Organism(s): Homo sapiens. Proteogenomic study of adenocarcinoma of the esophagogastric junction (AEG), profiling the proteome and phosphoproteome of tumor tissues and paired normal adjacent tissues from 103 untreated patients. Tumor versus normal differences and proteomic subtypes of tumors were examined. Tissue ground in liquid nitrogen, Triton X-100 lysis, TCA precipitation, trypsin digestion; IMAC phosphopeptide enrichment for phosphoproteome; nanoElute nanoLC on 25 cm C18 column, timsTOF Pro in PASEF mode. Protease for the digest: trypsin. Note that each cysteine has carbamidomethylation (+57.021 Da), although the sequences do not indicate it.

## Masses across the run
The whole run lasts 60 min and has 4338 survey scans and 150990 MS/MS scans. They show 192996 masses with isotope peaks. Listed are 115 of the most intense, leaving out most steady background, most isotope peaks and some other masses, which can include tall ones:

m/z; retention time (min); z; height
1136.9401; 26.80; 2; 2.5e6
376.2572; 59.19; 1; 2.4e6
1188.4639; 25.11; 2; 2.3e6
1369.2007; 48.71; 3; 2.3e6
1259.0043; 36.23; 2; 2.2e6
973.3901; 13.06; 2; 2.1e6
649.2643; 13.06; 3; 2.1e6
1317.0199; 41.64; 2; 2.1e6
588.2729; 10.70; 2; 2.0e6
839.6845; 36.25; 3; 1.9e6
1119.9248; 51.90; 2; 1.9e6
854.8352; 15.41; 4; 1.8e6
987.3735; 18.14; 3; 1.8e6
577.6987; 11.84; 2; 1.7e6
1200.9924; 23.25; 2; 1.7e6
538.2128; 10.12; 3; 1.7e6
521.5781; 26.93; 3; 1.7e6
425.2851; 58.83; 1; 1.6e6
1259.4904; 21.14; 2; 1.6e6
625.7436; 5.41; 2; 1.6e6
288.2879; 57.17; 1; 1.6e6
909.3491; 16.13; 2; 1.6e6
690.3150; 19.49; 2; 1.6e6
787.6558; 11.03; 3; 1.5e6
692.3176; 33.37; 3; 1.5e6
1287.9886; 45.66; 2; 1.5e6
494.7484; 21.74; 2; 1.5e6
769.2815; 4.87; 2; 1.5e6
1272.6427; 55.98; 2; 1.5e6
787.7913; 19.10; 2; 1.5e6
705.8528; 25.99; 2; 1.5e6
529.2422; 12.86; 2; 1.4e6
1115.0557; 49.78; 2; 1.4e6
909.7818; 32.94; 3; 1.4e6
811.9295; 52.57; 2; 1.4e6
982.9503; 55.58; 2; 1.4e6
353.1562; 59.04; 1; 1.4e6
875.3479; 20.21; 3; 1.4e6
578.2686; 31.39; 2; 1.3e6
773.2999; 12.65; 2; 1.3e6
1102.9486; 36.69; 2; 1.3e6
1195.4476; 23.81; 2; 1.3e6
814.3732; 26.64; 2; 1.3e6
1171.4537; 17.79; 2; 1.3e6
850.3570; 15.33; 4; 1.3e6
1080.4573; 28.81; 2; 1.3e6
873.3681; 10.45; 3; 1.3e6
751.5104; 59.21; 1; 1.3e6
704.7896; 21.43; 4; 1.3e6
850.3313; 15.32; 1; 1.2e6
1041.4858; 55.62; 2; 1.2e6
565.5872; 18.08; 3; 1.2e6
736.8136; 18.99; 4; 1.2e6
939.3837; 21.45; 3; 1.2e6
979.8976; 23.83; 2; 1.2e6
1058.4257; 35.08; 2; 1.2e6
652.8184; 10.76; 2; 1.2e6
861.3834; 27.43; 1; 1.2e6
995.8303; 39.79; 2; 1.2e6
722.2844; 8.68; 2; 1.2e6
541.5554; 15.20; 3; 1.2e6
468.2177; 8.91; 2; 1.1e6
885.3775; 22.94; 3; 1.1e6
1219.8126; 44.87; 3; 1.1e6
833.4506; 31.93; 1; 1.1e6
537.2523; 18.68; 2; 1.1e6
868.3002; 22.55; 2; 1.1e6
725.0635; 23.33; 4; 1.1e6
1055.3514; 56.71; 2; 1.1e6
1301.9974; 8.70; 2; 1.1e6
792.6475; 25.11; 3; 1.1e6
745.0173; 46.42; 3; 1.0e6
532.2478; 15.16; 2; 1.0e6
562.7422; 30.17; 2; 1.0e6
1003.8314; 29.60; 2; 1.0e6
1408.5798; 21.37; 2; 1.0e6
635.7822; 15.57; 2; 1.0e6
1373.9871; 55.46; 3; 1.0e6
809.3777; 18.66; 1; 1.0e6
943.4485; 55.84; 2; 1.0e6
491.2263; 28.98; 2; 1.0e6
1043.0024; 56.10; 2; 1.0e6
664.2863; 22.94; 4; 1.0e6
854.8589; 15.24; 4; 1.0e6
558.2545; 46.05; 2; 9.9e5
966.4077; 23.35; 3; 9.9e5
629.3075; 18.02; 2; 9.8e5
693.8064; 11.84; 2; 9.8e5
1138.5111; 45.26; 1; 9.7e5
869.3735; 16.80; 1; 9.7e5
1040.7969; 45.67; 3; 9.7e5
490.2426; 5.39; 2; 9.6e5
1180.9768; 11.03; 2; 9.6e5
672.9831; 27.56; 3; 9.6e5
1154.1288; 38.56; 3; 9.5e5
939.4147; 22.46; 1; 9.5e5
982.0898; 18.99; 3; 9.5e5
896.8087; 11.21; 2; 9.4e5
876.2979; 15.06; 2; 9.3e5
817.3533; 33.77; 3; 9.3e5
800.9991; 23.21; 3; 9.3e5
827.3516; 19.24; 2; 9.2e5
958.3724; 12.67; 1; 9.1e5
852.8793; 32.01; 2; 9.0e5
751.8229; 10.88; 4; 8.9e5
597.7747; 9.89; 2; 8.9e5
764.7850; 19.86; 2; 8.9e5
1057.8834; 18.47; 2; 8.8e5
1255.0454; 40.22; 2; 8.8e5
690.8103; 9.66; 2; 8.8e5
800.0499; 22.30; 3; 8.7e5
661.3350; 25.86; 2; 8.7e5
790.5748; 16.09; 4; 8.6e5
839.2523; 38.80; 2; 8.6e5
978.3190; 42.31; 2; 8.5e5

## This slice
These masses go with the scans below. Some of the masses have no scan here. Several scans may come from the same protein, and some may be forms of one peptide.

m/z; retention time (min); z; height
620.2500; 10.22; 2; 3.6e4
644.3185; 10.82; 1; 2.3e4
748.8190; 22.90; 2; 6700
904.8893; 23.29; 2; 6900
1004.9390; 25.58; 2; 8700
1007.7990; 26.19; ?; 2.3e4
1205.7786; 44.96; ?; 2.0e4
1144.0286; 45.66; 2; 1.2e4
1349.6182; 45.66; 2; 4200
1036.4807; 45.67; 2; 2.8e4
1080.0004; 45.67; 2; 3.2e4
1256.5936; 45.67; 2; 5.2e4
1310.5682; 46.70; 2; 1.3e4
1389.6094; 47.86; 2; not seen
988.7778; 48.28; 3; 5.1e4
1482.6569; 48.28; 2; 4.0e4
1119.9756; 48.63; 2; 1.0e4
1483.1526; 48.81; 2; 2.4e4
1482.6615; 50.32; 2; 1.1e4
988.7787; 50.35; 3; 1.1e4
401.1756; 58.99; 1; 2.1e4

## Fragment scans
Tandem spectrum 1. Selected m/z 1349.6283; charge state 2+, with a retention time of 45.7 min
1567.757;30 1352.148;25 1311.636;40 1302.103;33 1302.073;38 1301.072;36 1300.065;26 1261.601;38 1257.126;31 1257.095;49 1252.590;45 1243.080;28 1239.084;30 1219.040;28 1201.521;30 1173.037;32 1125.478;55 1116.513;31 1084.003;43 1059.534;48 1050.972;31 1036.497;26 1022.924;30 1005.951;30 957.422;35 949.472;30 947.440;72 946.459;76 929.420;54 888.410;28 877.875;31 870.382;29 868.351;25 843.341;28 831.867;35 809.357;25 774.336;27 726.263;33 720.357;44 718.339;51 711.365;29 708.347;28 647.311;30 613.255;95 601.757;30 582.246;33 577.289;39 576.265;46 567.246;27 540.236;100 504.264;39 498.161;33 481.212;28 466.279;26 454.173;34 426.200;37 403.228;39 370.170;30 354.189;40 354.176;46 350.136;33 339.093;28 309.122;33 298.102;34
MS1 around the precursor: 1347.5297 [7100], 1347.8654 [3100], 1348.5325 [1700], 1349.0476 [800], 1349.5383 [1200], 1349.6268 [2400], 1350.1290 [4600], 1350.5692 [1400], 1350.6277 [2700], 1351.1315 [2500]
Assignment: GEPQQSGDGSLSPQAEAIEVAAGESAGR (0.90)
Fragment assignments: 540.236 [b5]; 613.255 [int(PQQSGD)]; 946.459 [y10]; 1125.478 [b12-H2O]; 929.420 [y10-NH3]; 718.339 [y8]; 1059.534 [y11]; 354.176 [int(PQQ)]; 576.265 [y6]; 647.311 [y7]; 1036.497 [y22 2+]

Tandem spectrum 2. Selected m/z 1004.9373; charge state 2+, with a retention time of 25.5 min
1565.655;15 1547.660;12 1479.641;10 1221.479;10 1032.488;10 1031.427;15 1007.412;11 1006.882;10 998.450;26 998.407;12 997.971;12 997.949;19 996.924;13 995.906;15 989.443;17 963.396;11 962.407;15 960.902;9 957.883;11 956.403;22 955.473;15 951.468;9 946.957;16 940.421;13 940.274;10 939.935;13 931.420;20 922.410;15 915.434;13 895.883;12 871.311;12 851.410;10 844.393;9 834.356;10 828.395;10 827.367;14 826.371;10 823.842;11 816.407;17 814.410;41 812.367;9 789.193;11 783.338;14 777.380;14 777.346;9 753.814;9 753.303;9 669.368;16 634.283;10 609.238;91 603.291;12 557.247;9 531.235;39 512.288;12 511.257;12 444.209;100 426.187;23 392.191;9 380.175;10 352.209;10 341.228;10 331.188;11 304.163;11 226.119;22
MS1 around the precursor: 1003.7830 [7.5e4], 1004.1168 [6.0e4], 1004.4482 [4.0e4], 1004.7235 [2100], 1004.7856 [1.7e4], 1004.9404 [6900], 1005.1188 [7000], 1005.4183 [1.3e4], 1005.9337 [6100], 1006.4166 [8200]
Assignment: RVS(ph)GEPQQSGDGSLSPQAE (0.99)
Fragment assignments: 444.209 [y4]; 609.238 [b5]; 531.235 [y5]; 931.420 [b18 2+]; 962.407 [b8]; 1031.427 [b9-H2O]; 1565.655 [b15]; 922.410 [b18-H2O 2+]; 783.338 [b15 2+]; 1547.660 [b15-H2O]; 895.883 [b17 2+]; 511.257 [b5-H3PO4]; 1221.479 [b11]; 834.356 [b7]; 634.283 [b13-H3PO4 2+]; 951.468 [b9-H3PO4]

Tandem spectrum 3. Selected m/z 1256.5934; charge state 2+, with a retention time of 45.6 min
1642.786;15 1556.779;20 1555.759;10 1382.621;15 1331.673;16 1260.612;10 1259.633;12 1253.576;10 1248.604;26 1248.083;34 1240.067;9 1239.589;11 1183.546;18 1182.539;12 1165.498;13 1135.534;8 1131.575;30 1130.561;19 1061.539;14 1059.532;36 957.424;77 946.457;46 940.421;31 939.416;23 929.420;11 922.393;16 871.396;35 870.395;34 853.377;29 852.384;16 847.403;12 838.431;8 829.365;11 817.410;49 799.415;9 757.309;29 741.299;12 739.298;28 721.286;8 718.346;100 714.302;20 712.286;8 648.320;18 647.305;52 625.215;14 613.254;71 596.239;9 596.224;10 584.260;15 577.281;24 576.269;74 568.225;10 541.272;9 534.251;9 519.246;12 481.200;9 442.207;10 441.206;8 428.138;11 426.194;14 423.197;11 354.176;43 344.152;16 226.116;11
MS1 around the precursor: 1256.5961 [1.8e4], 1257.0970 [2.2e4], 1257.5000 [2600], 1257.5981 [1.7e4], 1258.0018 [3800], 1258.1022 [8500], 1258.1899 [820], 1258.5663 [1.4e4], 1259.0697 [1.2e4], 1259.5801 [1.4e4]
Against scan 1, this peptide measures about 186.07 Da lighter. The two peak together, so the shorter may have broken off the longer in the ion source. The peaks in common include that scan's y6, y7, y8, y10 and y11. Moved by the same mass: that scan's b5 to 354.176 (b3 here).
Assignment: PQQSGDGSLSPQAEAIEVAAGESAGR (0.99)
Fragment assignments: 718.346 [y8]; 957.424 [b10]; 576.269 [y6]; 613.254 [b6]; 647.305 [y7]; 817.410 [y9]; 946.457 [y10]; 354.176 [b3]; 1059.532 [y11]; 871.396 [b9 isotope]; 1248.083 [prec-NH3 2+]; 870.395 [b9]; 853.377 [b9-NH3]; 757.309 [b8]; 739.298 [b8-H2O]; 939.416 [b10-H2O]; 1130.561 [y12]; 852.384 [b9-H2O]; 1382.621 [b14]; 1642.786 [y17]; 426.194 [int(PQAE)]; 1165.498 [b12-NH3]; 519.246 [y5]; 1182.539 [b12]; 1259.633 [y13]; 423.197 [b4-H2O]; 929.420 [y10-NH3]; 226.116 [b2]; 596.224 [b6-NH3]; 1555.759 [y16]; 1253.576 [b13]; 799.415 [y9-H2O]; 481.200 [b5-NH3]; 441.206 [b4]; 1135.534 [y24-NH3 2+]

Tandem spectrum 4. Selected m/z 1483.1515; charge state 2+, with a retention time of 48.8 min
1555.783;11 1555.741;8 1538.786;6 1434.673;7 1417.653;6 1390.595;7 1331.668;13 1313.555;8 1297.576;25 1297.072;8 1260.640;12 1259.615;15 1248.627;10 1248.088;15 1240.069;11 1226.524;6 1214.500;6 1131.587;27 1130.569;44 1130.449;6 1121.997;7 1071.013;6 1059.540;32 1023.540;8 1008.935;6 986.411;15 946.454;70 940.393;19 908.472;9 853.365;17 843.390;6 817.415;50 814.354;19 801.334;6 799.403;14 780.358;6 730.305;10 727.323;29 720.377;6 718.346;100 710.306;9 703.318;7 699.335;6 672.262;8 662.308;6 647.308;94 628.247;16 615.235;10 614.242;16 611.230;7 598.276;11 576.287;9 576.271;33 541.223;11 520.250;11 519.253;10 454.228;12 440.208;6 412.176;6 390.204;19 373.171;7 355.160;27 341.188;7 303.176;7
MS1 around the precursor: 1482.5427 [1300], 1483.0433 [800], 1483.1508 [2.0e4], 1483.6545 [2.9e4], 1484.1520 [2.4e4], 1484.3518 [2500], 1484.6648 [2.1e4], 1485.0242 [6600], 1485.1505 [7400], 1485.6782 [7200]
Relative to scan 1, this peptide measures about 267.05 Da heavier. The peaks in common include scan 1's y6, y7, y8, y10 and y11.
Assignment: VSGEPQQ(deam)S(ph)GDGSLSPQAEAIEVAAGESAGR (0.70) / VSGEPQ(deam)QS(ph)GDGSLSPQAEAIEVAAGESAGR (0.10) / VSGEPQQSGDGSLS(ph)PQAEAIEVAAGESAGR via the M+1 peak (0.05)
Fragment assignments (top candidate): 718.346 [y8]; 647.308 [y7]; 946.454 [y10]; 817.415 [y9]; 1130.569 [y12]; 576.271 [y6]; 1059.540 [y11]; 727.323 [b7]; 355.160 [b4-H2O]; 1297.576 [y26 2+ isotope]; 390.204 [y4]; 853.365 [b9-H3PO4]; 1248.088 [y26-H3PO4 2+]; 1259.615 [y13]; 799.403 [y9-H2O]; 598.276 [b6]; 519.253 [y5]; 1297.072 [y26 2+]; 303.176 [y3]; 373.171 [b4]; 1071.013 [y23-H3PO4 2+]

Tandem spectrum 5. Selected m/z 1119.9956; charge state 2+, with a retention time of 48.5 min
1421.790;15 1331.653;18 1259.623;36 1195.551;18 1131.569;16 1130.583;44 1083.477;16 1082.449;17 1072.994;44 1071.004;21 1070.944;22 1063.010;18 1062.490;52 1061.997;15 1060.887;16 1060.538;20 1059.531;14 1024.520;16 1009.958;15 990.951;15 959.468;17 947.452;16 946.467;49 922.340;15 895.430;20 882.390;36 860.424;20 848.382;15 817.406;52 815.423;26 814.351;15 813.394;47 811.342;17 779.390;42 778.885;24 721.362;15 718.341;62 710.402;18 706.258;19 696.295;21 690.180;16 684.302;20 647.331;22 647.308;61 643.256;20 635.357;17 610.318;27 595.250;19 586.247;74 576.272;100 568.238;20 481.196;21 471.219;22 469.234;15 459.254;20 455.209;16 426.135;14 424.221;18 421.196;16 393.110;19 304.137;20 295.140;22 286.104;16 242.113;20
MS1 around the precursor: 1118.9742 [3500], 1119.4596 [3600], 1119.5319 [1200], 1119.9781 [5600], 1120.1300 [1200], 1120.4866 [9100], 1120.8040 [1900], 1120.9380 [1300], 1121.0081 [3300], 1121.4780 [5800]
Assignment: S(ph)GDGSLSPQAEAIEVAAGESAGR (0.45) / SGDGSLS(ph)PQAEAIEVAAGESAGR (0.40) / SGDGS(ph)LSPQAEAIEVAAGESAGR (0.05)
The site of the modification is ambiguous.
Fragment assignments (top candidate): 576.272 [y6]; 586.247 [b7-H3PO4]; 718.341 [y8]; 647.308 [y7]; 817.406 [y9]; 946.467 [y10]; 813.394 [y17-NH3 2+]; 1130.583 [y12]; 1259.623 [y13]; 882.390 [b10-H3PO4]; 610.318 [int(PQAEAI)]; 1071.004 [prec-H3PO4 2+]; 1195.551 [b13-H3PO4]; 811.342 [b9-H3PO4]; 721.362 [y15-NH3 2+]; 1059.531 [y11]

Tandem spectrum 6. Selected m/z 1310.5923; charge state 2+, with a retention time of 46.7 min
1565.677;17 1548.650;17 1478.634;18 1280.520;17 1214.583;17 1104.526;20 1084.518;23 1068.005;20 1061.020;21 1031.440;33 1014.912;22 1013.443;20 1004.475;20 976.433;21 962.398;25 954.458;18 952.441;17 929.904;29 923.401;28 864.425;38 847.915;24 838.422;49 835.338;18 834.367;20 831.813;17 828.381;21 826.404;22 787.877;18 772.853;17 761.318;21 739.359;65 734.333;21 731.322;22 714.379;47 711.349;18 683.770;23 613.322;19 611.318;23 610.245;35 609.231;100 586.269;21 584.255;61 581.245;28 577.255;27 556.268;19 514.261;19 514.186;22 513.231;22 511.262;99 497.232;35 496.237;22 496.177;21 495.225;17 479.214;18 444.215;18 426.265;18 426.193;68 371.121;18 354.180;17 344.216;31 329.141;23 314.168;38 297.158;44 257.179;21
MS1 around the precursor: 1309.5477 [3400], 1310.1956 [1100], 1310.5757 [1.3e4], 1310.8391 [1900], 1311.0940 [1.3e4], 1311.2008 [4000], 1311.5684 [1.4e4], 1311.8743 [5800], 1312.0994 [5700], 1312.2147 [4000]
Compared with scan 2, this peptide measures about 611.31 Da heavier. Shared peaks include that scan's b5, b8 and b15.
Assignment: RVS(ph)GEPQQSGDGSLSPQAEAIEVAAG (0.55)
Fragment assignments: 609.231 [b5]; 511.262 [b5-H3PO4]; 426.193 [int(PQAE)]; 864.425 [b8-H3PO4]; 314.168 [int(EAI)]; 497.232 [int(PQAEA)]; 1031.440 [b20 2+]; 962.398 [b8]; 329.141 [int(QAE)]; 734.333 [b15-H3PO4 2+]; 1478.634 [b14]; 1548.650 [b15-NH3]; 1565.677 [b15]

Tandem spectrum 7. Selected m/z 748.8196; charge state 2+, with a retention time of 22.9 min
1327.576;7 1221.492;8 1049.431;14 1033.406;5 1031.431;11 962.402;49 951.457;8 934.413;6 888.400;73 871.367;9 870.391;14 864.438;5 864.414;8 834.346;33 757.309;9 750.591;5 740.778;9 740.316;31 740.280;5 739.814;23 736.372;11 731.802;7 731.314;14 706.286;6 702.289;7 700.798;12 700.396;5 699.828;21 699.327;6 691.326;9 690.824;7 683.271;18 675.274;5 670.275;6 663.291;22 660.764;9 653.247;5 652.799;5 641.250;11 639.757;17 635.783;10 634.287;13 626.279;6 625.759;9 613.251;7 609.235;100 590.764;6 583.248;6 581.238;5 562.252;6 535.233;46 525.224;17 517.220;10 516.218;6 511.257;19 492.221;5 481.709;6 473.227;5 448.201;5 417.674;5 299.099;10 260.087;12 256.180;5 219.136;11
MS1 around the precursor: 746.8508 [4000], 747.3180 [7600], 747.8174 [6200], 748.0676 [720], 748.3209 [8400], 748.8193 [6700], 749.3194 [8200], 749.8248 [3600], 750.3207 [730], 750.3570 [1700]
Against scan 2, this peptide measures about 512.24 Da lighter. Shared peaks include that scan's b5, b7, b8 and b11. Moved by the same mass, divided by the ion's charge: scan 2's b17 2+ to 639.757 (b12 2+ here).
Assignment: RVS(ph)GEPQQSGDGSL (0.99)
Fragment assignments: 609.235 [b5]; 888.400 [y9]; 962.402 [b8]; 535.233 [y6]; 834.346 [b7]; 740.316 [prec-H2O 2+ isotope]; 739.814 [prec-H2O 2+]; 663.291 [y7]; 699.828 [prec-H3PO4 2+]; 511.257 [b5-H3PO4]; 683.271 [b13 2+]; 525.224 [b9 2+]; 639.757 [b12 2+]; 1049.431 [b9]; 870.391 [y9-H2O]; 634.287 [b13-H3PO4 2+]; 260.087 [int(SGD)]; 1031.431 [b9-H2O]; 736.372 [b7-H3PO4]; 219.136 [y2]; 517.220 [y6-H2O]; 871.367 [y9-NH3]; 951.457 [b9-H3PO4]; 1221.492 [b11]; 613.251 [int(PQQSGD)]; 562.252 [b11-H3PO4 2+]; 934.413 [a8]; 706.286 [b6]; 590.764 [b12-H3PO4 2+]; 481.709 [b8 2+]; 516.218 [b9-H2O 2+]; 581.238 [a5]; 448.201 [y5]; 864.438 [b8-H3PO4]; 417.674 [b7 2+]; 256.180 [b2]

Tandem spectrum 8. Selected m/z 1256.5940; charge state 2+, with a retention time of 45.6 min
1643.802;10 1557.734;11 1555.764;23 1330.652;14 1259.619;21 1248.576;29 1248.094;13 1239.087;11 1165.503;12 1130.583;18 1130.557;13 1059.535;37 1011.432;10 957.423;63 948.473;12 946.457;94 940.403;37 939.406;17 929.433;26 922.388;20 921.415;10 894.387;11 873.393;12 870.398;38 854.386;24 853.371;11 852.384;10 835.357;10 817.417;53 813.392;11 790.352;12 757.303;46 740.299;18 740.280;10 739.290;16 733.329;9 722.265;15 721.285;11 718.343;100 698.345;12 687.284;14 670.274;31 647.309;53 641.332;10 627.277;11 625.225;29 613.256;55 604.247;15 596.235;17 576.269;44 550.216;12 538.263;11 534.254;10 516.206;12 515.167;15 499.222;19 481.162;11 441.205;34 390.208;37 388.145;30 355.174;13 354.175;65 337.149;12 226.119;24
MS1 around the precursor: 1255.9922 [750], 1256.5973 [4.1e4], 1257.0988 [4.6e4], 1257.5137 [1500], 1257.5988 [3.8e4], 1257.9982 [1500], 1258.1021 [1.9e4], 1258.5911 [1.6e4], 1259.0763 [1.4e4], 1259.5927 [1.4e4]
The same precursor as scan 3 and at about the same time. Recurring here: scan 3's y7, y8, y9, y10, y11, y12, y13 and y16.
Assignment: PQQSGDGSLSPQAEAIEVAAGESAGR (0.99)
Fragment assignments: 718.343 [y8]; 946.457 [y10]; 354.175 [b3]; 957.423 [b10]; 613.256 [b6]; 817.417 [y9]; 647.309 [y7]; 757.303 [b8]; 576.269 [y6]; 870.398 [b9]; 940.403 [b10-NH3]; 390.208 [y4]; 1059.535 [y11]; 441.205 [b4]; 670.274 [b7]; 388.145 [int(QSGD)]; 929.433 [y10-NH3]; 226.119 [b2]; 1555.764 [y16]; 1259.619 [y13]; 1130.583 [y12]; 939.406 [b10-H2O]; 596.235 [b6-NH3]; 739.290 [b8-H2O]; 1330.652 [y14]; 1248.094 [prec-NH3 2+]; 1165.503 [b12-NH3]; 337.149 [b3-NH3]; 853.371 [b9-NH3]; 813.392 [y17-NH3 2+]; 740.280 [b8-NH3]; 852.384 [b9-H2O]

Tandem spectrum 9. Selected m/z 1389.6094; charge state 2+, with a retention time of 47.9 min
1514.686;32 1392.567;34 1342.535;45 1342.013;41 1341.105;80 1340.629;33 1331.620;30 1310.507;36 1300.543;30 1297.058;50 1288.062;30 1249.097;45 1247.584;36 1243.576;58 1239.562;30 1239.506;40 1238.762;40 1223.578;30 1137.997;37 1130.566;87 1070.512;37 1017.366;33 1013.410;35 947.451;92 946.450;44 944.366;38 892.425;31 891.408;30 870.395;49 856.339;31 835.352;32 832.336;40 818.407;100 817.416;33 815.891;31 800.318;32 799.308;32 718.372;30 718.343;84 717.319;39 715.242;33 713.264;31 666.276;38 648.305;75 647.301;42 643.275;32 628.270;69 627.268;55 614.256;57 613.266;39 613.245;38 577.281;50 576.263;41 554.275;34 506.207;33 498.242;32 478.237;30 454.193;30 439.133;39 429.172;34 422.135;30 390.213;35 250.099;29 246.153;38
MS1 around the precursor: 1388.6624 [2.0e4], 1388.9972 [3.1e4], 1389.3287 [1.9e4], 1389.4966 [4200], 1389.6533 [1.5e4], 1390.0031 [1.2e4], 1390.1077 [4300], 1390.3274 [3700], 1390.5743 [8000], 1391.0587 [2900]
Against scan 1, this peptide measures about 79.96 Da heavier. Recurring here: that scan's y6, y7, y8 and y10.
Assignment: GEPQQSGDGSLS(ph)PQAEAIEVAAGESAGR (0.80) / GEPQQSGDGS(ph)LSPQAEAIEVAAGESAGR (0.10)
The site of the modification is ambiguous.
Fragment assignments (top candidate): 1130.566 [y12]; 718.343 [y8]; 627.268 [b6]; 946.450 [y10]; 647.301 [y7]; 576.263 [y6]; 666.276 [b7-H2O]; 1247.584 [y26-H3PO4 2+]; 390.213 [y4]; 817.416 [y9]; 1340.629 [prec-H3PO4 2+]; 799.308 [b8]; 800.318 [b8 isotope]; 856.339 [b9]; 1288.062 [y26-NH3 2+]; 1239.562 [y25-NH3 2+]

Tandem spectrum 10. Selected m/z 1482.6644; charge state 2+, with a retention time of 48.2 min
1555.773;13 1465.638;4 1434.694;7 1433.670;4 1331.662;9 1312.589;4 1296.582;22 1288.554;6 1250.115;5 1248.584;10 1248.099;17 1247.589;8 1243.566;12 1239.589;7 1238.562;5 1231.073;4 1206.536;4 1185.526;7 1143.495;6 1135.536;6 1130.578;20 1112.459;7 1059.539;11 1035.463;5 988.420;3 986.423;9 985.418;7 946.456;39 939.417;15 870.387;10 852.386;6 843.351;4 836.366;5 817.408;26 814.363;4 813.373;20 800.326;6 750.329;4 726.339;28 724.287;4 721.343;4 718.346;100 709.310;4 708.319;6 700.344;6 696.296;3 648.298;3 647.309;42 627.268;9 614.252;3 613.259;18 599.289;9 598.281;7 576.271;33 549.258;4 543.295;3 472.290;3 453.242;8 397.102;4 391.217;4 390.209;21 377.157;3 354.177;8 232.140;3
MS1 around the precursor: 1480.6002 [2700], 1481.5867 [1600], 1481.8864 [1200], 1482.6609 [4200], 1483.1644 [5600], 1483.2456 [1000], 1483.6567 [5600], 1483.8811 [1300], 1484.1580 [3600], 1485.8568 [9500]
Relative to scan 1, this peptide measures about 266.07 Da heavier. Recurring here: that scan's y6, y7, y8, y10 and y11.
Assignment: VSGEPQQSGDGSLS(ph)PQAEAIEVAAGESAGR (0.90) / VSGEPQQSGDGS(ph)LSPQAEAIEVAAGESAGR (0.10)
The site of the modification is ambiguous.
Fragment assignments (top candidate): 718.346 [y8]; 647.309 [y7]; 946.456 [y10]; 576.271 [y6]; 726.339 [b7]; 817.408 [y9]; 1296.582 [y26 2+]; 390.209 [y4]; 813.373 [b8]; 1130.578 [y12]; 613.259 [int(PQQSGD)]; 1248.099 [y26-H3PO4 2+ isotope]; 1555.773 [y16]; 1059.539 [y11]; 870.387 [b9]; 354.177 [int(PQQ)]; 1247.589 [y26-H3PO4 2+]; 598.281 [b6]; 985.418 [b10]; 852.386 [b9-H2O]; 1433.670 [prec-H3PO4 2+]; 721.343 [y15-NH3 2+]; 709.310 [b7-NH3]; 232.140 [y2]

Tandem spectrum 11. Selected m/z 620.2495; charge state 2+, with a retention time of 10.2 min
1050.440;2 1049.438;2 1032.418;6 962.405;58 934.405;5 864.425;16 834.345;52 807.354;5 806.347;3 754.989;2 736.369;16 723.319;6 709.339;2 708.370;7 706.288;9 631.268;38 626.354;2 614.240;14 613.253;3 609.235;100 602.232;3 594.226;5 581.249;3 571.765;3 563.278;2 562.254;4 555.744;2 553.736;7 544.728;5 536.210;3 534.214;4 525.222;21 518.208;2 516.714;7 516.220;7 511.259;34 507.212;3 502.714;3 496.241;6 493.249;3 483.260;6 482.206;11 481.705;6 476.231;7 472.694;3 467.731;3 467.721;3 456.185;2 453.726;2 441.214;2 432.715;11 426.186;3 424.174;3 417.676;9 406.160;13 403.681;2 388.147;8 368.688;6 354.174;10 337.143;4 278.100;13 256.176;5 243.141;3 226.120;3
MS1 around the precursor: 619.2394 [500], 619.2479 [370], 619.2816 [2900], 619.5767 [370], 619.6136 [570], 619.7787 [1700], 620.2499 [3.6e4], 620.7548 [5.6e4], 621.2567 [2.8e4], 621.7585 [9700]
Compared with scan 7, the neutral mass is about 257.14 Da lighter. Recurring here: that scan's b5, b6, b7, b7 2+, b8, b8 2+, b9 and b9 2+. Moved by the same mass: that scan's y6 to 278.100 (y3 here), y7 to 406.160 (y4 here), y9 to 631.268 (y6 here).
Assignment: RVS(ph)GEPQQSGD (0.99)
Fragment assignments: 609.235 [b5]; 962.405 [b8]; 834.345 [b7]; 631.268 [y6]; 511.259 [b5-H3PO4]; 525.222 [b9 2+]; 736.369 [b7-H3PO4]; 864.425 [b8-H3PO4]; 614.240 [y6-NH3]; 278.100 [y3]; 406.160 [y4]; 432.715 [b8-H3PO4 2+]; 354.174 [int(PQQ)]; 706.288 [b6]; 417.676 [b7 2+]; 388.147 [y4-H2O]; 516.220 [b9-H2O 2+]; 553.736 [b10 2+]; 476.231 [b9-H3PO4 2+]; 516.714 [b9-NH3 2+]; 1032.418 [b9-NH3]; 481.705 [b8 2+]; 368.688 [b7-H3PO4 2+]; 544.728 [b10-H2O 2+]; 934.405 [a8]; 256.176 [b2]; 534.214 [y5]; 613.253 [y6-H2O]; 806.347 [a7]; 472.694 [b8-H2O 2+]; 1050.440 [b9 isotope]; 1049.438 [b9]

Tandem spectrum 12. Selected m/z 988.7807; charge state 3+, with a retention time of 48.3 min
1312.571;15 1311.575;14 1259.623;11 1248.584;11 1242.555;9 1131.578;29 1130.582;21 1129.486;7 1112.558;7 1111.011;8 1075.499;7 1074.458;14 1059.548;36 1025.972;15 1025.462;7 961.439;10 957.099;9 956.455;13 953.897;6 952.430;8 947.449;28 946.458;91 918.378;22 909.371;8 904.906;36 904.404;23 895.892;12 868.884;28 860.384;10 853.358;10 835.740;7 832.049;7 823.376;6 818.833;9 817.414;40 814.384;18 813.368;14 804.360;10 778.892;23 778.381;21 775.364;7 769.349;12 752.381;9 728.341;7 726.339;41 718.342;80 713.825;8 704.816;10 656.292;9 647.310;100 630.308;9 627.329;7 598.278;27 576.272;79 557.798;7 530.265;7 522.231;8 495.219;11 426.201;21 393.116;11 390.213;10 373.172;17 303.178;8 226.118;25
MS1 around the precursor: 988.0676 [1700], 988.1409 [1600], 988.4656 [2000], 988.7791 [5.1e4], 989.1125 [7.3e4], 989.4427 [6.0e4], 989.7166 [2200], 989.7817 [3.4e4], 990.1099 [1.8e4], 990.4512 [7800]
Same neutral mass as scan 10, in a different charge state and at about the same time. Recurring here: that scan's y4, y6, y7, y8, y9, y10, y11 and y12.
Assignment: VSGEPQQSGDGSLS(ph)PQAEAIEVAAGESAGR (0.95)
Fragment assignments: 647.310 [y7]; 946.458 [y10]; 718.342 [y8]; 576.272 [y6]; 726.339 [b7]; 817.414 [y9]; 1059.548 [y11]; 1131.578 [y12 isotope]; 598.278 [b6]; 226.118 [b3-H2O]; 1130.582 [y12]; 426.201 [int(PQAE)]; 778.381 [y16 2+]; 373.172 [b4]; 1312.571 [b14-H3PO4 isotope]; 1311.575 [b14-H3PO4]; 813.368 [b8]; 1259.623 [y13]; 393.116 [int(S(ph)PQ)]; 853.358 [b9-NH3]; 390.213 [y4]; 1242.555 [b13]; 630.308 [y13 2+]; 303.178 [y3]; 1111.011 [y23-H2O 2+]; 530.265 [y11 2+]; 1129.486 [b12]; 1112.558 [y12-H2O]

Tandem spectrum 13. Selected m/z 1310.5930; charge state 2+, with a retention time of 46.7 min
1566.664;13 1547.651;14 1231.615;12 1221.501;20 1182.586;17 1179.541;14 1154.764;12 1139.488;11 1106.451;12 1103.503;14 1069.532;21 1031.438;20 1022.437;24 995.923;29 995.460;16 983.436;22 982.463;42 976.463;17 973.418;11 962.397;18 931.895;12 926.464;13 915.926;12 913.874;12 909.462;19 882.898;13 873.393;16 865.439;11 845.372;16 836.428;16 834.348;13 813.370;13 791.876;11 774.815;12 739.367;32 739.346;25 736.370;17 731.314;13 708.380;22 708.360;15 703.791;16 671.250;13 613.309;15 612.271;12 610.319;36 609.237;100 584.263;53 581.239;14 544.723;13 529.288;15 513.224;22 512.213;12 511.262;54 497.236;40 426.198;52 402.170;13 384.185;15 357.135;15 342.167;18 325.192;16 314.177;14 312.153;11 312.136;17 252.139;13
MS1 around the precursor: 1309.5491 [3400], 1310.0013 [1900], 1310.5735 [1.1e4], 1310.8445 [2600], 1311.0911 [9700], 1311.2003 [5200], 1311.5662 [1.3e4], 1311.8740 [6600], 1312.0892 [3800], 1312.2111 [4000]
Relative to scan 2, this peptide measures about 611.31 Da heavier. Recurring here: scan 2's b5, b7, b8 and b11.
Assignment: RVS(ph)GEPQQSGDGSLSPQAEAIEVAAG (0.90)
Fragment assignments: 609.237 [b5]; 511.262 [b5-H3PO4]; 426.198 [int(PQAE)]; 982.463 [b20-H3PO4 2+]; 497.236 [int(PQAEA)]; 610.319 [int(PQAEAI)]; 995.923 [b19 2+]; 1022.437 [b20-H2O 2+]; 1031.438 [b20 2+]; 1221.501 [b11]; 962.397 [b8]; 736.370 [b7-H3PO4]; 325.192 [b3-H3PO4]; 384.185 [int(SPQA)]; 1103.503 [b22-H3PO4 2+]; 1547.651 [b15-H2O]; 581.239 [a5]; 834.348 [b7]; 774.815 [b15-NH3 2+]; 1106.451 [b10]

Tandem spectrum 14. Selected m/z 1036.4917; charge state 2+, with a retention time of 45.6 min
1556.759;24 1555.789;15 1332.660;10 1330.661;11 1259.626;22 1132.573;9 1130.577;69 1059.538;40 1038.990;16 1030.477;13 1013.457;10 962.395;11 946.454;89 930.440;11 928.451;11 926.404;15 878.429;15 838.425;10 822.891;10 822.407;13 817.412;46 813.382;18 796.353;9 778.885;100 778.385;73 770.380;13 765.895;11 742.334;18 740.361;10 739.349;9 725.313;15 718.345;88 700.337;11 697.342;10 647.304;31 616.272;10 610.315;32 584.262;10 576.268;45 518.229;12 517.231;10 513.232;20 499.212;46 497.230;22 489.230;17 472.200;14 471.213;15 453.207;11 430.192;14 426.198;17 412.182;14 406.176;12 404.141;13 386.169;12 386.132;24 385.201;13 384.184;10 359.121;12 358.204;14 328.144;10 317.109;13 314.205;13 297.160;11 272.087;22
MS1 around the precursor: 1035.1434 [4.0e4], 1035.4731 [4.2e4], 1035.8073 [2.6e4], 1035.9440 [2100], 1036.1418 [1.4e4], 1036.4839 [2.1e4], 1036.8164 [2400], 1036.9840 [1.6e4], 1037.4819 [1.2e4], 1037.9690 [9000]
Relative to scan 3, this peptide measures about 440.20 Da lighter. The two peak together, so the shorter may have broken off the longer in the ion source. Recurring here: that scan's y6, y7, y8, y9, y10, y11, y12 and y13. Moved by the same mass: scan 3's b8 to 317.109 (b4 here), b9 to 430.192 (b5 here), b10 to 517.231 (b6 here), b12 to 742.334 (b8 here), b13 to 813.382 (b9 here).
Assignment: GDGSLSPQAEAIEVAAGESAGR (0.99)
Fragment assignments: 778.885 [y16 2+ isotope]; 946.454 [y10]; 718.345 [y8]; 778.385 [y16 2+]; 1130.577 [y12]; 817.412 [y9]; 499.212 [b6-H2O]; 576.268 [y6]; 1059.538 [y11]; 610.315 [int(PQAEAI)]; 647.304 [y7]; 497.230 [int(PQAEA)]; 1259.626 [y13]; 813.382 [b9]; 742.334 [b8]; 426.198 [int(PQAE)]; 489.230 [a6]; 725.313 [b8-NH3]; 412.182 [b5-H2O]; 430.192 [b5]; 317.109 [b4]; 700.337 [y8-H2O]; 1330.661 [y14]; 928.451 [y10-H2O]; 384.184 [int(SPQA)]; 1013.457 [b11]; 517.231 [b6]; 796.353 [b9-NH3]

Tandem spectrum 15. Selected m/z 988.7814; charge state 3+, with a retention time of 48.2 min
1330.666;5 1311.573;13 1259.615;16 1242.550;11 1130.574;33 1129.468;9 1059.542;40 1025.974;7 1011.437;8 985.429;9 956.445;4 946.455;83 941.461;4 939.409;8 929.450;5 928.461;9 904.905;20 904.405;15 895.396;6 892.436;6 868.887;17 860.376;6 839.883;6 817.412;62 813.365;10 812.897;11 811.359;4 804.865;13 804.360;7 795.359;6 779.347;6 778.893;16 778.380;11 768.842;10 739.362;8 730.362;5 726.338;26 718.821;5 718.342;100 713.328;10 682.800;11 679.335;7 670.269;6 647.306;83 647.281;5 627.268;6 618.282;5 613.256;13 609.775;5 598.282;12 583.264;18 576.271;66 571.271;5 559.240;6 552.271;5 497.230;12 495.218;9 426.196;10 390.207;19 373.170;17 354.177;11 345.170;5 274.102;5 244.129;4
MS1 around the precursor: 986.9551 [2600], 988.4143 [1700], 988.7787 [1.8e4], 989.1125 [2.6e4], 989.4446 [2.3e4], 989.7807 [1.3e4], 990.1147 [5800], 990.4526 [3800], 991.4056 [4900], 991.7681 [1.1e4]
Same precursor as scan 12 and at about the same time. Shared peaks include that scan's y7, y8, y9, y10, y11, y12, y13 and y16 2+.
Assignment: VSGEPQQSGDGSLS(ph)PQAEAIEVAAGESAGR (0.99)
Fragment assignments: 718.342 [y8]; 647.306 [y7]; 946.455 [y10]; 576.271 [y6]; 817.412 [y9]; 1059.542 [y11]; 1130.574 [y12]; 726.338 [b7]; 390.207 [y4]; 373.170 [b4]; 1259.615 [y13]; 613.256 [int(PQQSGD)]; 1311.573 [b14-H3PO4]; 598.282 [b6]; 497.230 [int(PQAEA)]; 1242.550 [b13]; 778.380 [y16 2+]; 812.897 [y17-H3PO4 2+]; 354.177 [int(PQQ)]; 813.365 [b8]; 426.196 [int(PQAE)]; 1129.468 [b12]; 559.240 [y6-NH3]; 795.359 [b8-H2O]; 274.102 [int(SGE)]; 941.461 [y20-H3PO4 2+]; 244.129 [b3]

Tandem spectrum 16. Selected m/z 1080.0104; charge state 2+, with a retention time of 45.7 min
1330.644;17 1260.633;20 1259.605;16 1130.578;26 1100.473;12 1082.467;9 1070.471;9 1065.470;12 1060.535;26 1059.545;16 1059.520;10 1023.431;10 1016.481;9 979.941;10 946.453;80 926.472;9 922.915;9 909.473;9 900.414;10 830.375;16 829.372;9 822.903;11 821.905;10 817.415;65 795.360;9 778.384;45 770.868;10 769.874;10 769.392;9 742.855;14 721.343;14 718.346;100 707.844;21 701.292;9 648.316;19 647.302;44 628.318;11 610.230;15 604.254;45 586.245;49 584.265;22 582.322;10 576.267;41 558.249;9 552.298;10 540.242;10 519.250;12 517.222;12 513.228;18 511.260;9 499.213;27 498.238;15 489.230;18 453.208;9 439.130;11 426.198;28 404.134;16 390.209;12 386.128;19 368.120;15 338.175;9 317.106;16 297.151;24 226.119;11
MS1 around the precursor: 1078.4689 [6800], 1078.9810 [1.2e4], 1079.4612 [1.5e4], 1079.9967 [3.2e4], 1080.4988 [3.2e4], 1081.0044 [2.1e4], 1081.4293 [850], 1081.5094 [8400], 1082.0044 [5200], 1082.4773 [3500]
Against scan 14, this peptide measures about 87.04 Da heavier. The two peak together, so the shorter may have broken off the longer in the ion source. Recurring here: scan 14's y8, y9, y10, y11, y12, y13, y14 and y16 2+. Shifted by that mass: that scan's b5 to 517.222 (b6 here), b6 to 604.254 (b7 here), b8 to 829.372 (b9 here), b9 to 900.414 (b10 here), b11 to 1100.473 (b12 here).
Assignment: SGDGSLSPQAEAIEVAAGESAGR (0.99)
Fragment assignments: 718.346 [y8]; 946.453 [y10]; 817.415 [y9]; 586.245 [b7-H2O]; 604.254 [b7]; 778.384 [y16 2+]; 647.302 [y7]; 576.267 [y6]; 426.198 [int(PQAE)]; 499.213 [b6-H2O]; 1130.578 [y12]; 386.128 [b5-H2O]; 489.230 [a6]; 1330.644 [y14]; 1059.545 [y11]; 404.134 [b5]; 1259.605 [y13]; 317.106 [b4]; 721.343 [y15-NH3 2+]; 390.209 [y4]; 517.222 [b6]; 1100.473 [b12]; 519.250 [y5]; 226.119 [int(PQ)]; 821.905 [y17 2+]; 900.414 [b10]; 769.874 [y16-NH3 2+]; 558.249 [y6-H2O]; 829.372 [b9]; 1082.467 [b12-H2O]; 769.392 [y16-H2O 2+]

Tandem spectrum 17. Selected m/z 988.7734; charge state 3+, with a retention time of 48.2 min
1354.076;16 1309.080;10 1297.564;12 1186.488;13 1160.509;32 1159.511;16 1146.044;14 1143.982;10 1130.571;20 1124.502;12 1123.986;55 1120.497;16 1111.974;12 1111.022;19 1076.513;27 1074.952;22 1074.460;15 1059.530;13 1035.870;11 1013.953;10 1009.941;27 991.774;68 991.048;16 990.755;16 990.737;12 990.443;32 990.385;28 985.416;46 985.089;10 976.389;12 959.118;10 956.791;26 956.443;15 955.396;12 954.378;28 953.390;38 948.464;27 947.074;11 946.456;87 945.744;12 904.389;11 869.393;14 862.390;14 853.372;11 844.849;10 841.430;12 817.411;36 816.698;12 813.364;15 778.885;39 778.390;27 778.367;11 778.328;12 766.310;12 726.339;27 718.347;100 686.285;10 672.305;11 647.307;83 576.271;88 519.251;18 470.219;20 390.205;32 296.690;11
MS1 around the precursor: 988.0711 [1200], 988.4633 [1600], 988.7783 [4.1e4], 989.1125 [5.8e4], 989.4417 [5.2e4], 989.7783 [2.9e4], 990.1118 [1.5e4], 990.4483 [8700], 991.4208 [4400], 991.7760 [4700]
The same neutral mass as scan 10, at another charge and at about the same time. Recurring here: scan 10's y4, y6, y7, y8, y9, y10, y11 and y12.
Assignment: VSGEPQQSGDGSLS(ph)PQAEAIEVAAGESAGR (0.75) / VSGEPQQSGDGS(ph)LSPQAEAIEVAAGESAGR (0.15)
The site of the modification is ambiguous.
Fragment assignments (top candidate): 718.347 [y8]; 576.271 [y6]; 946.456 [y10]; 647.307 [y7]; 985.416 [b10]; 778.885 [y16 2+ isotope]; 817.411 [y9]; 990.443 [y20 2+]; 390.205 [y4]; 726.339 [b7]; 778.390 [y16 2+]; 1130.571 [y12]; 470.219 [b5]; 519.251 [y5]; 813.364 [b8]; 1059.530 [y11]; 853.372 [b9-NH3]

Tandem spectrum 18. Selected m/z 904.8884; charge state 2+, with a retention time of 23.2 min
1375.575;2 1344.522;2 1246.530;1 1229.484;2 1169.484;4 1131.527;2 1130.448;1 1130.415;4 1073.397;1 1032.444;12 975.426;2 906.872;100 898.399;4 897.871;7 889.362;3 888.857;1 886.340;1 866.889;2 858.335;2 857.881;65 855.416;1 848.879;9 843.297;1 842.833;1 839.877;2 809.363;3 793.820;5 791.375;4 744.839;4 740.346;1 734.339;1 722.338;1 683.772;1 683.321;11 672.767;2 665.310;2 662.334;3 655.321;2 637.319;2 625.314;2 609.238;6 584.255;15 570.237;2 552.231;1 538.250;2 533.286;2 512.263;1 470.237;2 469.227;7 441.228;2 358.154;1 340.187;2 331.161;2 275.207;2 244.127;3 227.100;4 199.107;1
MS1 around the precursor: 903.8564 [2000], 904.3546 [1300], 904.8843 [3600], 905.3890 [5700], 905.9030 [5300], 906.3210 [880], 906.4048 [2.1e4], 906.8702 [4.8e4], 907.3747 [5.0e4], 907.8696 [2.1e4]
Assignment: no reliable match

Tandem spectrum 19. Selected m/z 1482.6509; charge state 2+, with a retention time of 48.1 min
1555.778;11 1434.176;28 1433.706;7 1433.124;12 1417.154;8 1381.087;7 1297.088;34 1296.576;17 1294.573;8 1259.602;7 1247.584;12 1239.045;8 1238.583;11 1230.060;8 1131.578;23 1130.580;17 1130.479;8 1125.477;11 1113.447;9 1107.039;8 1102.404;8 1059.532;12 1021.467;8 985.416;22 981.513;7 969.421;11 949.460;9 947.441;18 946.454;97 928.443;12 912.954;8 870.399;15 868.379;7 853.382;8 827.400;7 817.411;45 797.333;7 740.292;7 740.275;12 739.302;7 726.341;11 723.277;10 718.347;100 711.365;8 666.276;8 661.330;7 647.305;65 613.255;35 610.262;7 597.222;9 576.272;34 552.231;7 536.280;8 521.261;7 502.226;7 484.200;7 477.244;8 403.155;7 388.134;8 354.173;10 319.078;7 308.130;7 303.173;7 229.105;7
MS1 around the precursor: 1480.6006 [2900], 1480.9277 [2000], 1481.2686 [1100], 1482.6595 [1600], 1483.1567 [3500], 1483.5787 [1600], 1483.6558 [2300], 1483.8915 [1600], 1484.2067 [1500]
Same precursor as scan 10 and at about the same time. Recurring here: scan 10's y7, y8, y9, y10, y11, y12, y16 and y26 2+.
Assignment: VSGEPQQSGDGSLS(ph)PQAEAIEVAAGESAGR (0.85) / VSGEPQQSGDGS(ph)LSPQAEAIEVAAGESAGR (0.15)
The site of the modification is ambiguous.
Fragment assignments (top candidate): 718.347 [y8]; 946.454 [y10]; 647.305 [y7]; 817.411 [y9]; 613.255 [int(PQQSGD)]; 1297.088 [y26 2+ isotope]; 576.272 [y6]; 1131.578 [y12 isotope]; 985.416 [b10]; 1130.580 [y12]; 1296.576 [y26 2+]; 870.399 [b9]; 928.443 [y10-H2O]; 1059.532 [y11]; 1433.124 [y29 2+]; 1247.584 [y26-H3PO4 2+]; 726.341 [b7]; 1555.778 [y16]; 354.173 [int(PQQ)]; 1239.045 [y25-H2O 2+]; 912.954 [y19-H3PO4 2+]; 853.382 [b9-NH3]; 1259.602 [y13]; 1381.087 [y28-NH3 2+]; 303.173 [y3]; 502.226 [y5-NH3]

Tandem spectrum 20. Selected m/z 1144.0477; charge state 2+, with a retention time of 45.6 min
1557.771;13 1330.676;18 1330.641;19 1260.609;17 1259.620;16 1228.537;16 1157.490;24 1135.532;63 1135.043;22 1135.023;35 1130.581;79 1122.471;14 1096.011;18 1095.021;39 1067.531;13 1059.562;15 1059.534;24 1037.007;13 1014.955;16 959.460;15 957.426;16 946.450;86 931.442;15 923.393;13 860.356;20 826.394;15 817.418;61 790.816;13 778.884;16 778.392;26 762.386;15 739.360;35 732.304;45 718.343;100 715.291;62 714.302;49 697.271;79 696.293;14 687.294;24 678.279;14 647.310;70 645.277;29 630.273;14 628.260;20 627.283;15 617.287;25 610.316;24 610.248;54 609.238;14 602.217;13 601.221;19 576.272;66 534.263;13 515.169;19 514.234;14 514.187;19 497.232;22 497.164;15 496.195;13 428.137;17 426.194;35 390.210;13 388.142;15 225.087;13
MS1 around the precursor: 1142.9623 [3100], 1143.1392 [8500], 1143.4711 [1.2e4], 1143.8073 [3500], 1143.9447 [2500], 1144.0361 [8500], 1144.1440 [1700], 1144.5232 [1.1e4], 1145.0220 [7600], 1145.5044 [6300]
Compared with scan 16, this peptide measures about 128.07 Da heavier. The two peak together, so the shorter may have broken off the longer in the ion source. Shared peaks include scan 16's y7, y8, y9, y10, y11, y12, y13 and y16 2+. Moved by the same mass: that scan's b9 to 957.426 (b10 here), b12 to 1228.537 (b13 here).
Assignment: QSGDGSLSPQAEAIEVAAGESAGR (0.99)
Fragment assignments: 718.343 [y8]; 946.450 [y10]; 1130.581 [y12]; 647.310 [y7]; 576.272 [y6]; 1135.532 [prec-NH3 2+]; 715.291 [b8-NH3]; 817.418 [y9]; 714.302 [b8-H2O]; 732.304 [b8]; 426.194 [int(PQAE)]; 645.277 [b7]; 778.392 [y16 2+]; 617.287 [a7]; 610.316 [int(PQAEAI)]; 1059.534 [y11]; 1157.490 [b12]; 497.232 [int(PQAEA)]; 1135.043 [prec-H2O 2+]; 628.260 [b7-NH3]; 514.187 [b6-H2O]; 515.169 [b6-NH3]; 1330.676 [y14]; 428.137 [b5-NH3]; 957.426 [b10]; 1259.620 [y13]; 1228.537 [b13]; 388.142 [b4]; 627.283 [b7-H2O]; 630.273 [y7-NH3]; 390.210 [y4]

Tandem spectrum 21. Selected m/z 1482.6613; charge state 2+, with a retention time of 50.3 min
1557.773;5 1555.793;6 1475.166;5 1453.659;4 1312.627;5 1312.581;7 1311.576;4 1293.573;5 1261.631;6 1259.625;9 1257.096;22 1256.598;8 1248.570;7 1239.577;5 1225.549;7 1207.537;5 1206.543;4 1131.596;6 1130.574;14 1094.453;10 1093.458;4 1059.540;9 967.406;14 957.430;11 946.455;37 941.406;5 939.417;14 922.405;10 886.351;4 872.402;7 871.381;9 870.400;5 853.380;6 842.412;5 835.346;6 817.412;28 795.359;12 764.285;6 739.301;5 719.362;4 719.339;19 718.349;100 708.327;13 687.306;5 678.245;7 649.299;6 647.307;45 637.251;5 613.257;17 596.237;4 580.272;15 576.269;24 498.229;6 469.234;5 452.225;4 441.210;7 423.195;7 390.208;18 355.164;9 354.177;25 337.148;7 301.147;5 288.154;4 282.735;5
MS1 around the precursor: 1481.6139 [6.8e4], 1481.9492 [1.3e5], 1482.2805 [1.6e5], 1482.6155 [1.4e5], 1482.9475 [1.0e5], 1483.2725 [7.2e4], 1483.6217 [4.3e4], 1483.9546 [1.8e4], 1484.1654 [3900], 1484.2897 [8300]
The same precursor as scan 10, but 2 min later. A modification may sit on another residue here, which would move the fragments between the two sites. Shared peaks include scan 10's y4, y6, y7, y8, y9, y10, y11 and y12.
Assignment: VS(ph)GEPQQSGDGSLSPQAEAIEVAAGESAGR (0.95)
Fragment assignments: 718.349 [y8]; 647.307 [y7]; 946.455 [y10]; 817.412 [y9]; 354.177 [int(PQQ)]; 576.269 [y6]; 1257.096 [y26 2+ isotope]; 390.208 [y4]; 613.257 [int(PQQSGD)]; 580.272 [b6-H3PO4]; 967.406 [b10-H3PO4]; 1130.574 [y12]; 708.327 [b7-H3PO4]; 795.359 [b8-H3PO4]; 1059.540 [y11]; 355.164 [b4-H3PO4]; 1259.625 [y13]; 1256.598 [y26 2+]; 441.210 [int(PQQS)]; 1312.581 [b14-H3PO4 isotope]; 678.245 [b6]; 498.229 [int(PQQSG)]; 1312.627 [y14-H2O]; 1311.576 [b14-H3PO4]; 288.154 [int(SLS)]

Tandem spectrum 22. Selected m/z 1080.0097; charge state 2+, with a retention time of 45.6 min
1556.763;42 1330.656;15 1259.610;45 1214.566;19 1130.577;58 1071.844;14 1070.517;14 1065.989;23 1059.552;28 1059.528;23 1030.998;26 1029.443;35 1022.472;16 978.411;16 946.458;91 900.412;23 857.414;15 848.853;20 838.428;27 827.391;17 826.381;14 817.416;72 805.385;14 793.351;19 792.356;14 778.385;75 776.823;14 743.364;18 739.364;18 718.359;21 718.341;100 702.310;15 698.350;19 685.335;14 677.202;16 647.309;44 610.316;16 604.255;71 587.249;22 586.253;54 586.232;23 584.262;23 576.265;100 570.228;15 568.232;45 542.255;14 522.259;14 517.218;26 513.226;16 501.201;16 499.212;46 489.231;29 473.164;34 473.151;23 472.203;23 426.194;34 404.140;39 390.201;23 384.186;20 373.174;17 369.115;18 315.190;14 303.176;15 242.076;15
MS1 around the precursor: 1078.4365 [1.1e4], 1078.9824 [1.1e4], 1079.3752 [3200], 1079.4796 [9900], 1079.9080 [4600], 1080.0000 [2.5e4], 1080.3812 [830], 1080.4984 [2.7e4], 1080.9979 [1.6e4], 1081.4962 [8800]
Same precursor as scan 16 and at about the same time. Recurring here: that scan's y8, y9, y10, y11, y12, y13, y14 and y16 2+.
Assignment: SGDGSLSPQAEAIEVAAGESAGR (0.99)
Fragment assignments: 718.341 [y8]; 576.265 [y6]; 946.458 [y10]; 778.385 [y16 2+]; 817.416 [y9]; 604.255 [b7]; 1130.577 [y12]; 586.253 [b7-H2O]; 499.212 [b6-H2O]; 1259.610 [y13]; 647.309 [y7]; 404.140 [b5]; 1029.443 [b11]; 426.194 [int(PQAE)]; 489.231 [a6]; 1059.552 [y11]; 517.218 [b6]; 900.412 [b10]; 384.186 [int(SPQA)]; 373.174 [int(DGSL)]; 610.316 [int(PQAEAI)]; 242.076 [b3-H2O]; 303.176 [y3]; 1330.656 [y14]

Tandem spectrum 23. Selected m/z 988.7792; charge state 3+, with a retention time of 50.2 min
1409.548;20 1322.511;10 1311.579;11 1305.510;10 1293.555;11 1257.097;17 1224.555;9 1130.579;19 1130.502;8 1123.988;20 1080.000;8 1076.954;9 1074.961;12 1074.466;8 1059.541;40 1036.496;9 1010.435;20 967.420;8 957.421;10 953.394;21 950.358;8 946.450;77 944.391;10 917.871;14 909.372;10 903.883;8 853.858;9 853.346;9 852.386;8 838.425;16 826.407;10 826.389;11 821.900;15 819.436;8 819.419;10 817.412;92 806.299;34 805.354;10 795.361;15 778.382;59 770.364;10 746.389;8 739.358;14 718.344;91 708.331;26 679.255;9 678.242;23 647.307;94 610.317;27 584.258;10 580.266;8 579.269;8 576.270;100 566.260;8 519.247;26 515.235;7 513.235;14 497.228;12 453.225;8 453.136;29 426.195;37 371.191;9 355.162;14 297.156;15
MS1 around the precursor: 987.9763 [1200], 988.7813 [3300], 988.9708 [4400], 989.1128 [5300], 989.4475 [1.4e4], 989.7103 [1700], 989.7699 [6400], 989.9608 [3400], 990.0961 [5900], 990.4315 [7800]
The same neutral mass as scan 10, in a different charge state, but 2 min later. A modification may sit on another residue here, which would move the fragments between the two sites. Shared peaks include scan 10's y6, y7, y8, y9, y10, y11 and y12.
Assignment: VS(ph)GEPQQSGDGSLSPQAEAIEVAAGESAGR (0.99)
Fragment assignments: 576.270 [y6]; 647.307 [y7]; 817.412 [y9]; 718.344 [y8]; 946.450 [y10]; 778.382 [y16 2+]; 1059.541 [y11]; 426.195 [int(PQAE)]; 806.299 [b7]; 453.136 [b4]; 610.317 [int(PQAEAI)]; 519.247 [y5]; 708.331 [b7-H3PO4]; 678.242 [b6]; 1409.548 [b14]; 1130.579 [y12]; 821.900 [y17 2+]; 795.361 [b8-H3PO4]; 297.156 [int(PQA)]; 355.162 [b4-H3PO4]; 1311.579 [b14-H3PO4]; 1322.511 [b13]; 1305.510 [b13-NH3]; 371.191 [int(EVAA)]; 1036.496 [y22 2+]; 1224.555 [b13-H3PO4]; 950.358 [b9]; 580.266 [b6-H3PO4]; 967.420 [b10-H3PO4]; 1080.000 [y23 2+]; 852.386 [b9-H3PO4]

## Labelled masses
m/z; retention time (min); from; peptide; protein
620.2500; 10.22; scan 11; RVS(ph)GEPQQSGD; CLIC6
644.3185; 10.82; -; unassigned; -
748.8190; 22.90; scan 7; RVS(ph)GEPQQSGDGSL; CLIC6
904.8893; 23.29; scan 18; unassigned; -
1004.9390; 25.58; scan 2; RVS(ph)GEPQQSGDGSLSPQAE; CLIC6
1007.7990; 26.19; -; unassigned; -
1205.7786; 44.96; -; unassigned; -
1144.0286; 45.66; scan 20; QSGDGSLSPQAEAIEVAAGESAGR; CLIC6
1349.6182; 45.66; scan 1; GEPQQSGDGSLSPQAEAIEVAAGESAGR; CLIC6
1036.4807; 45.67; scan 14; GDGSLSPQAEAIEVAAGESAGR; CLIC6
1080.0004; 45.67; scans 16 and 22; SGDGSLSPQAEAIEVAAGESAGR; CLIC6
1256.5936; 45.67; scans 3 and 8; PQQSGDGSLSPQAEAIEVAAGESAGR; CLIC6
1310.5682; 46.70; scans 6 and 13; RVS(ph)GEPQQSGDGSLSPQAEAIEVAAG; CLIC6
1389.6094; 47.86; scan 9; GEPQQSGDGSLS(ph)PQAEAIEVAAGESAGR (site uncertain); CLIC6
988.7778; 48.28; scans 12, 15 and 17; VSGEPQQSGDGSLS(ph)PQAEAIEVAAGESAGR; CLIC6
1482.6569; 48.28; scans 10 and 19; VSGEPQQSGDGSLS(ph)PQAEAIEVAAGESAGR (site uncertain); CLIC6
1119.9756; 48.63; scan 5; S(ph)GDGSLSPQAEAIEVAAGESAGR (site uncertain); CLIC6
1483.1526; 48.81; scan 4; VSGEPQQ(deam)S(ph)GDGSLSPQAEAIEVAAGESAGR (modification uncertain); CLIC6
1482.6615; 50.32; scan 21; VS(ph)GEPQQSGDGSLSPQAEAIEVAAGESAGR; CLIC6
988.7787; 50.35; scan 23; VS(ph)GEPQQSGDGSLSPQAEAIEVAAGESAGR; CLIC6
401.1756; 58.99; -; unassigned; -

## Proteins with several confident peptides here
- Scans 1, 2, 3, 4, 5, 7, 8, 9, 10, 11, 12, 13, 14, 15, 16, 17, 19, 20, 21, 22 and 23: 10 peptides of Chloride intracellular channel protein 6 (CLIC6, Q96NY7). These scans cover residues 291-321 of its 704 residues. Scan 6 may belong here too.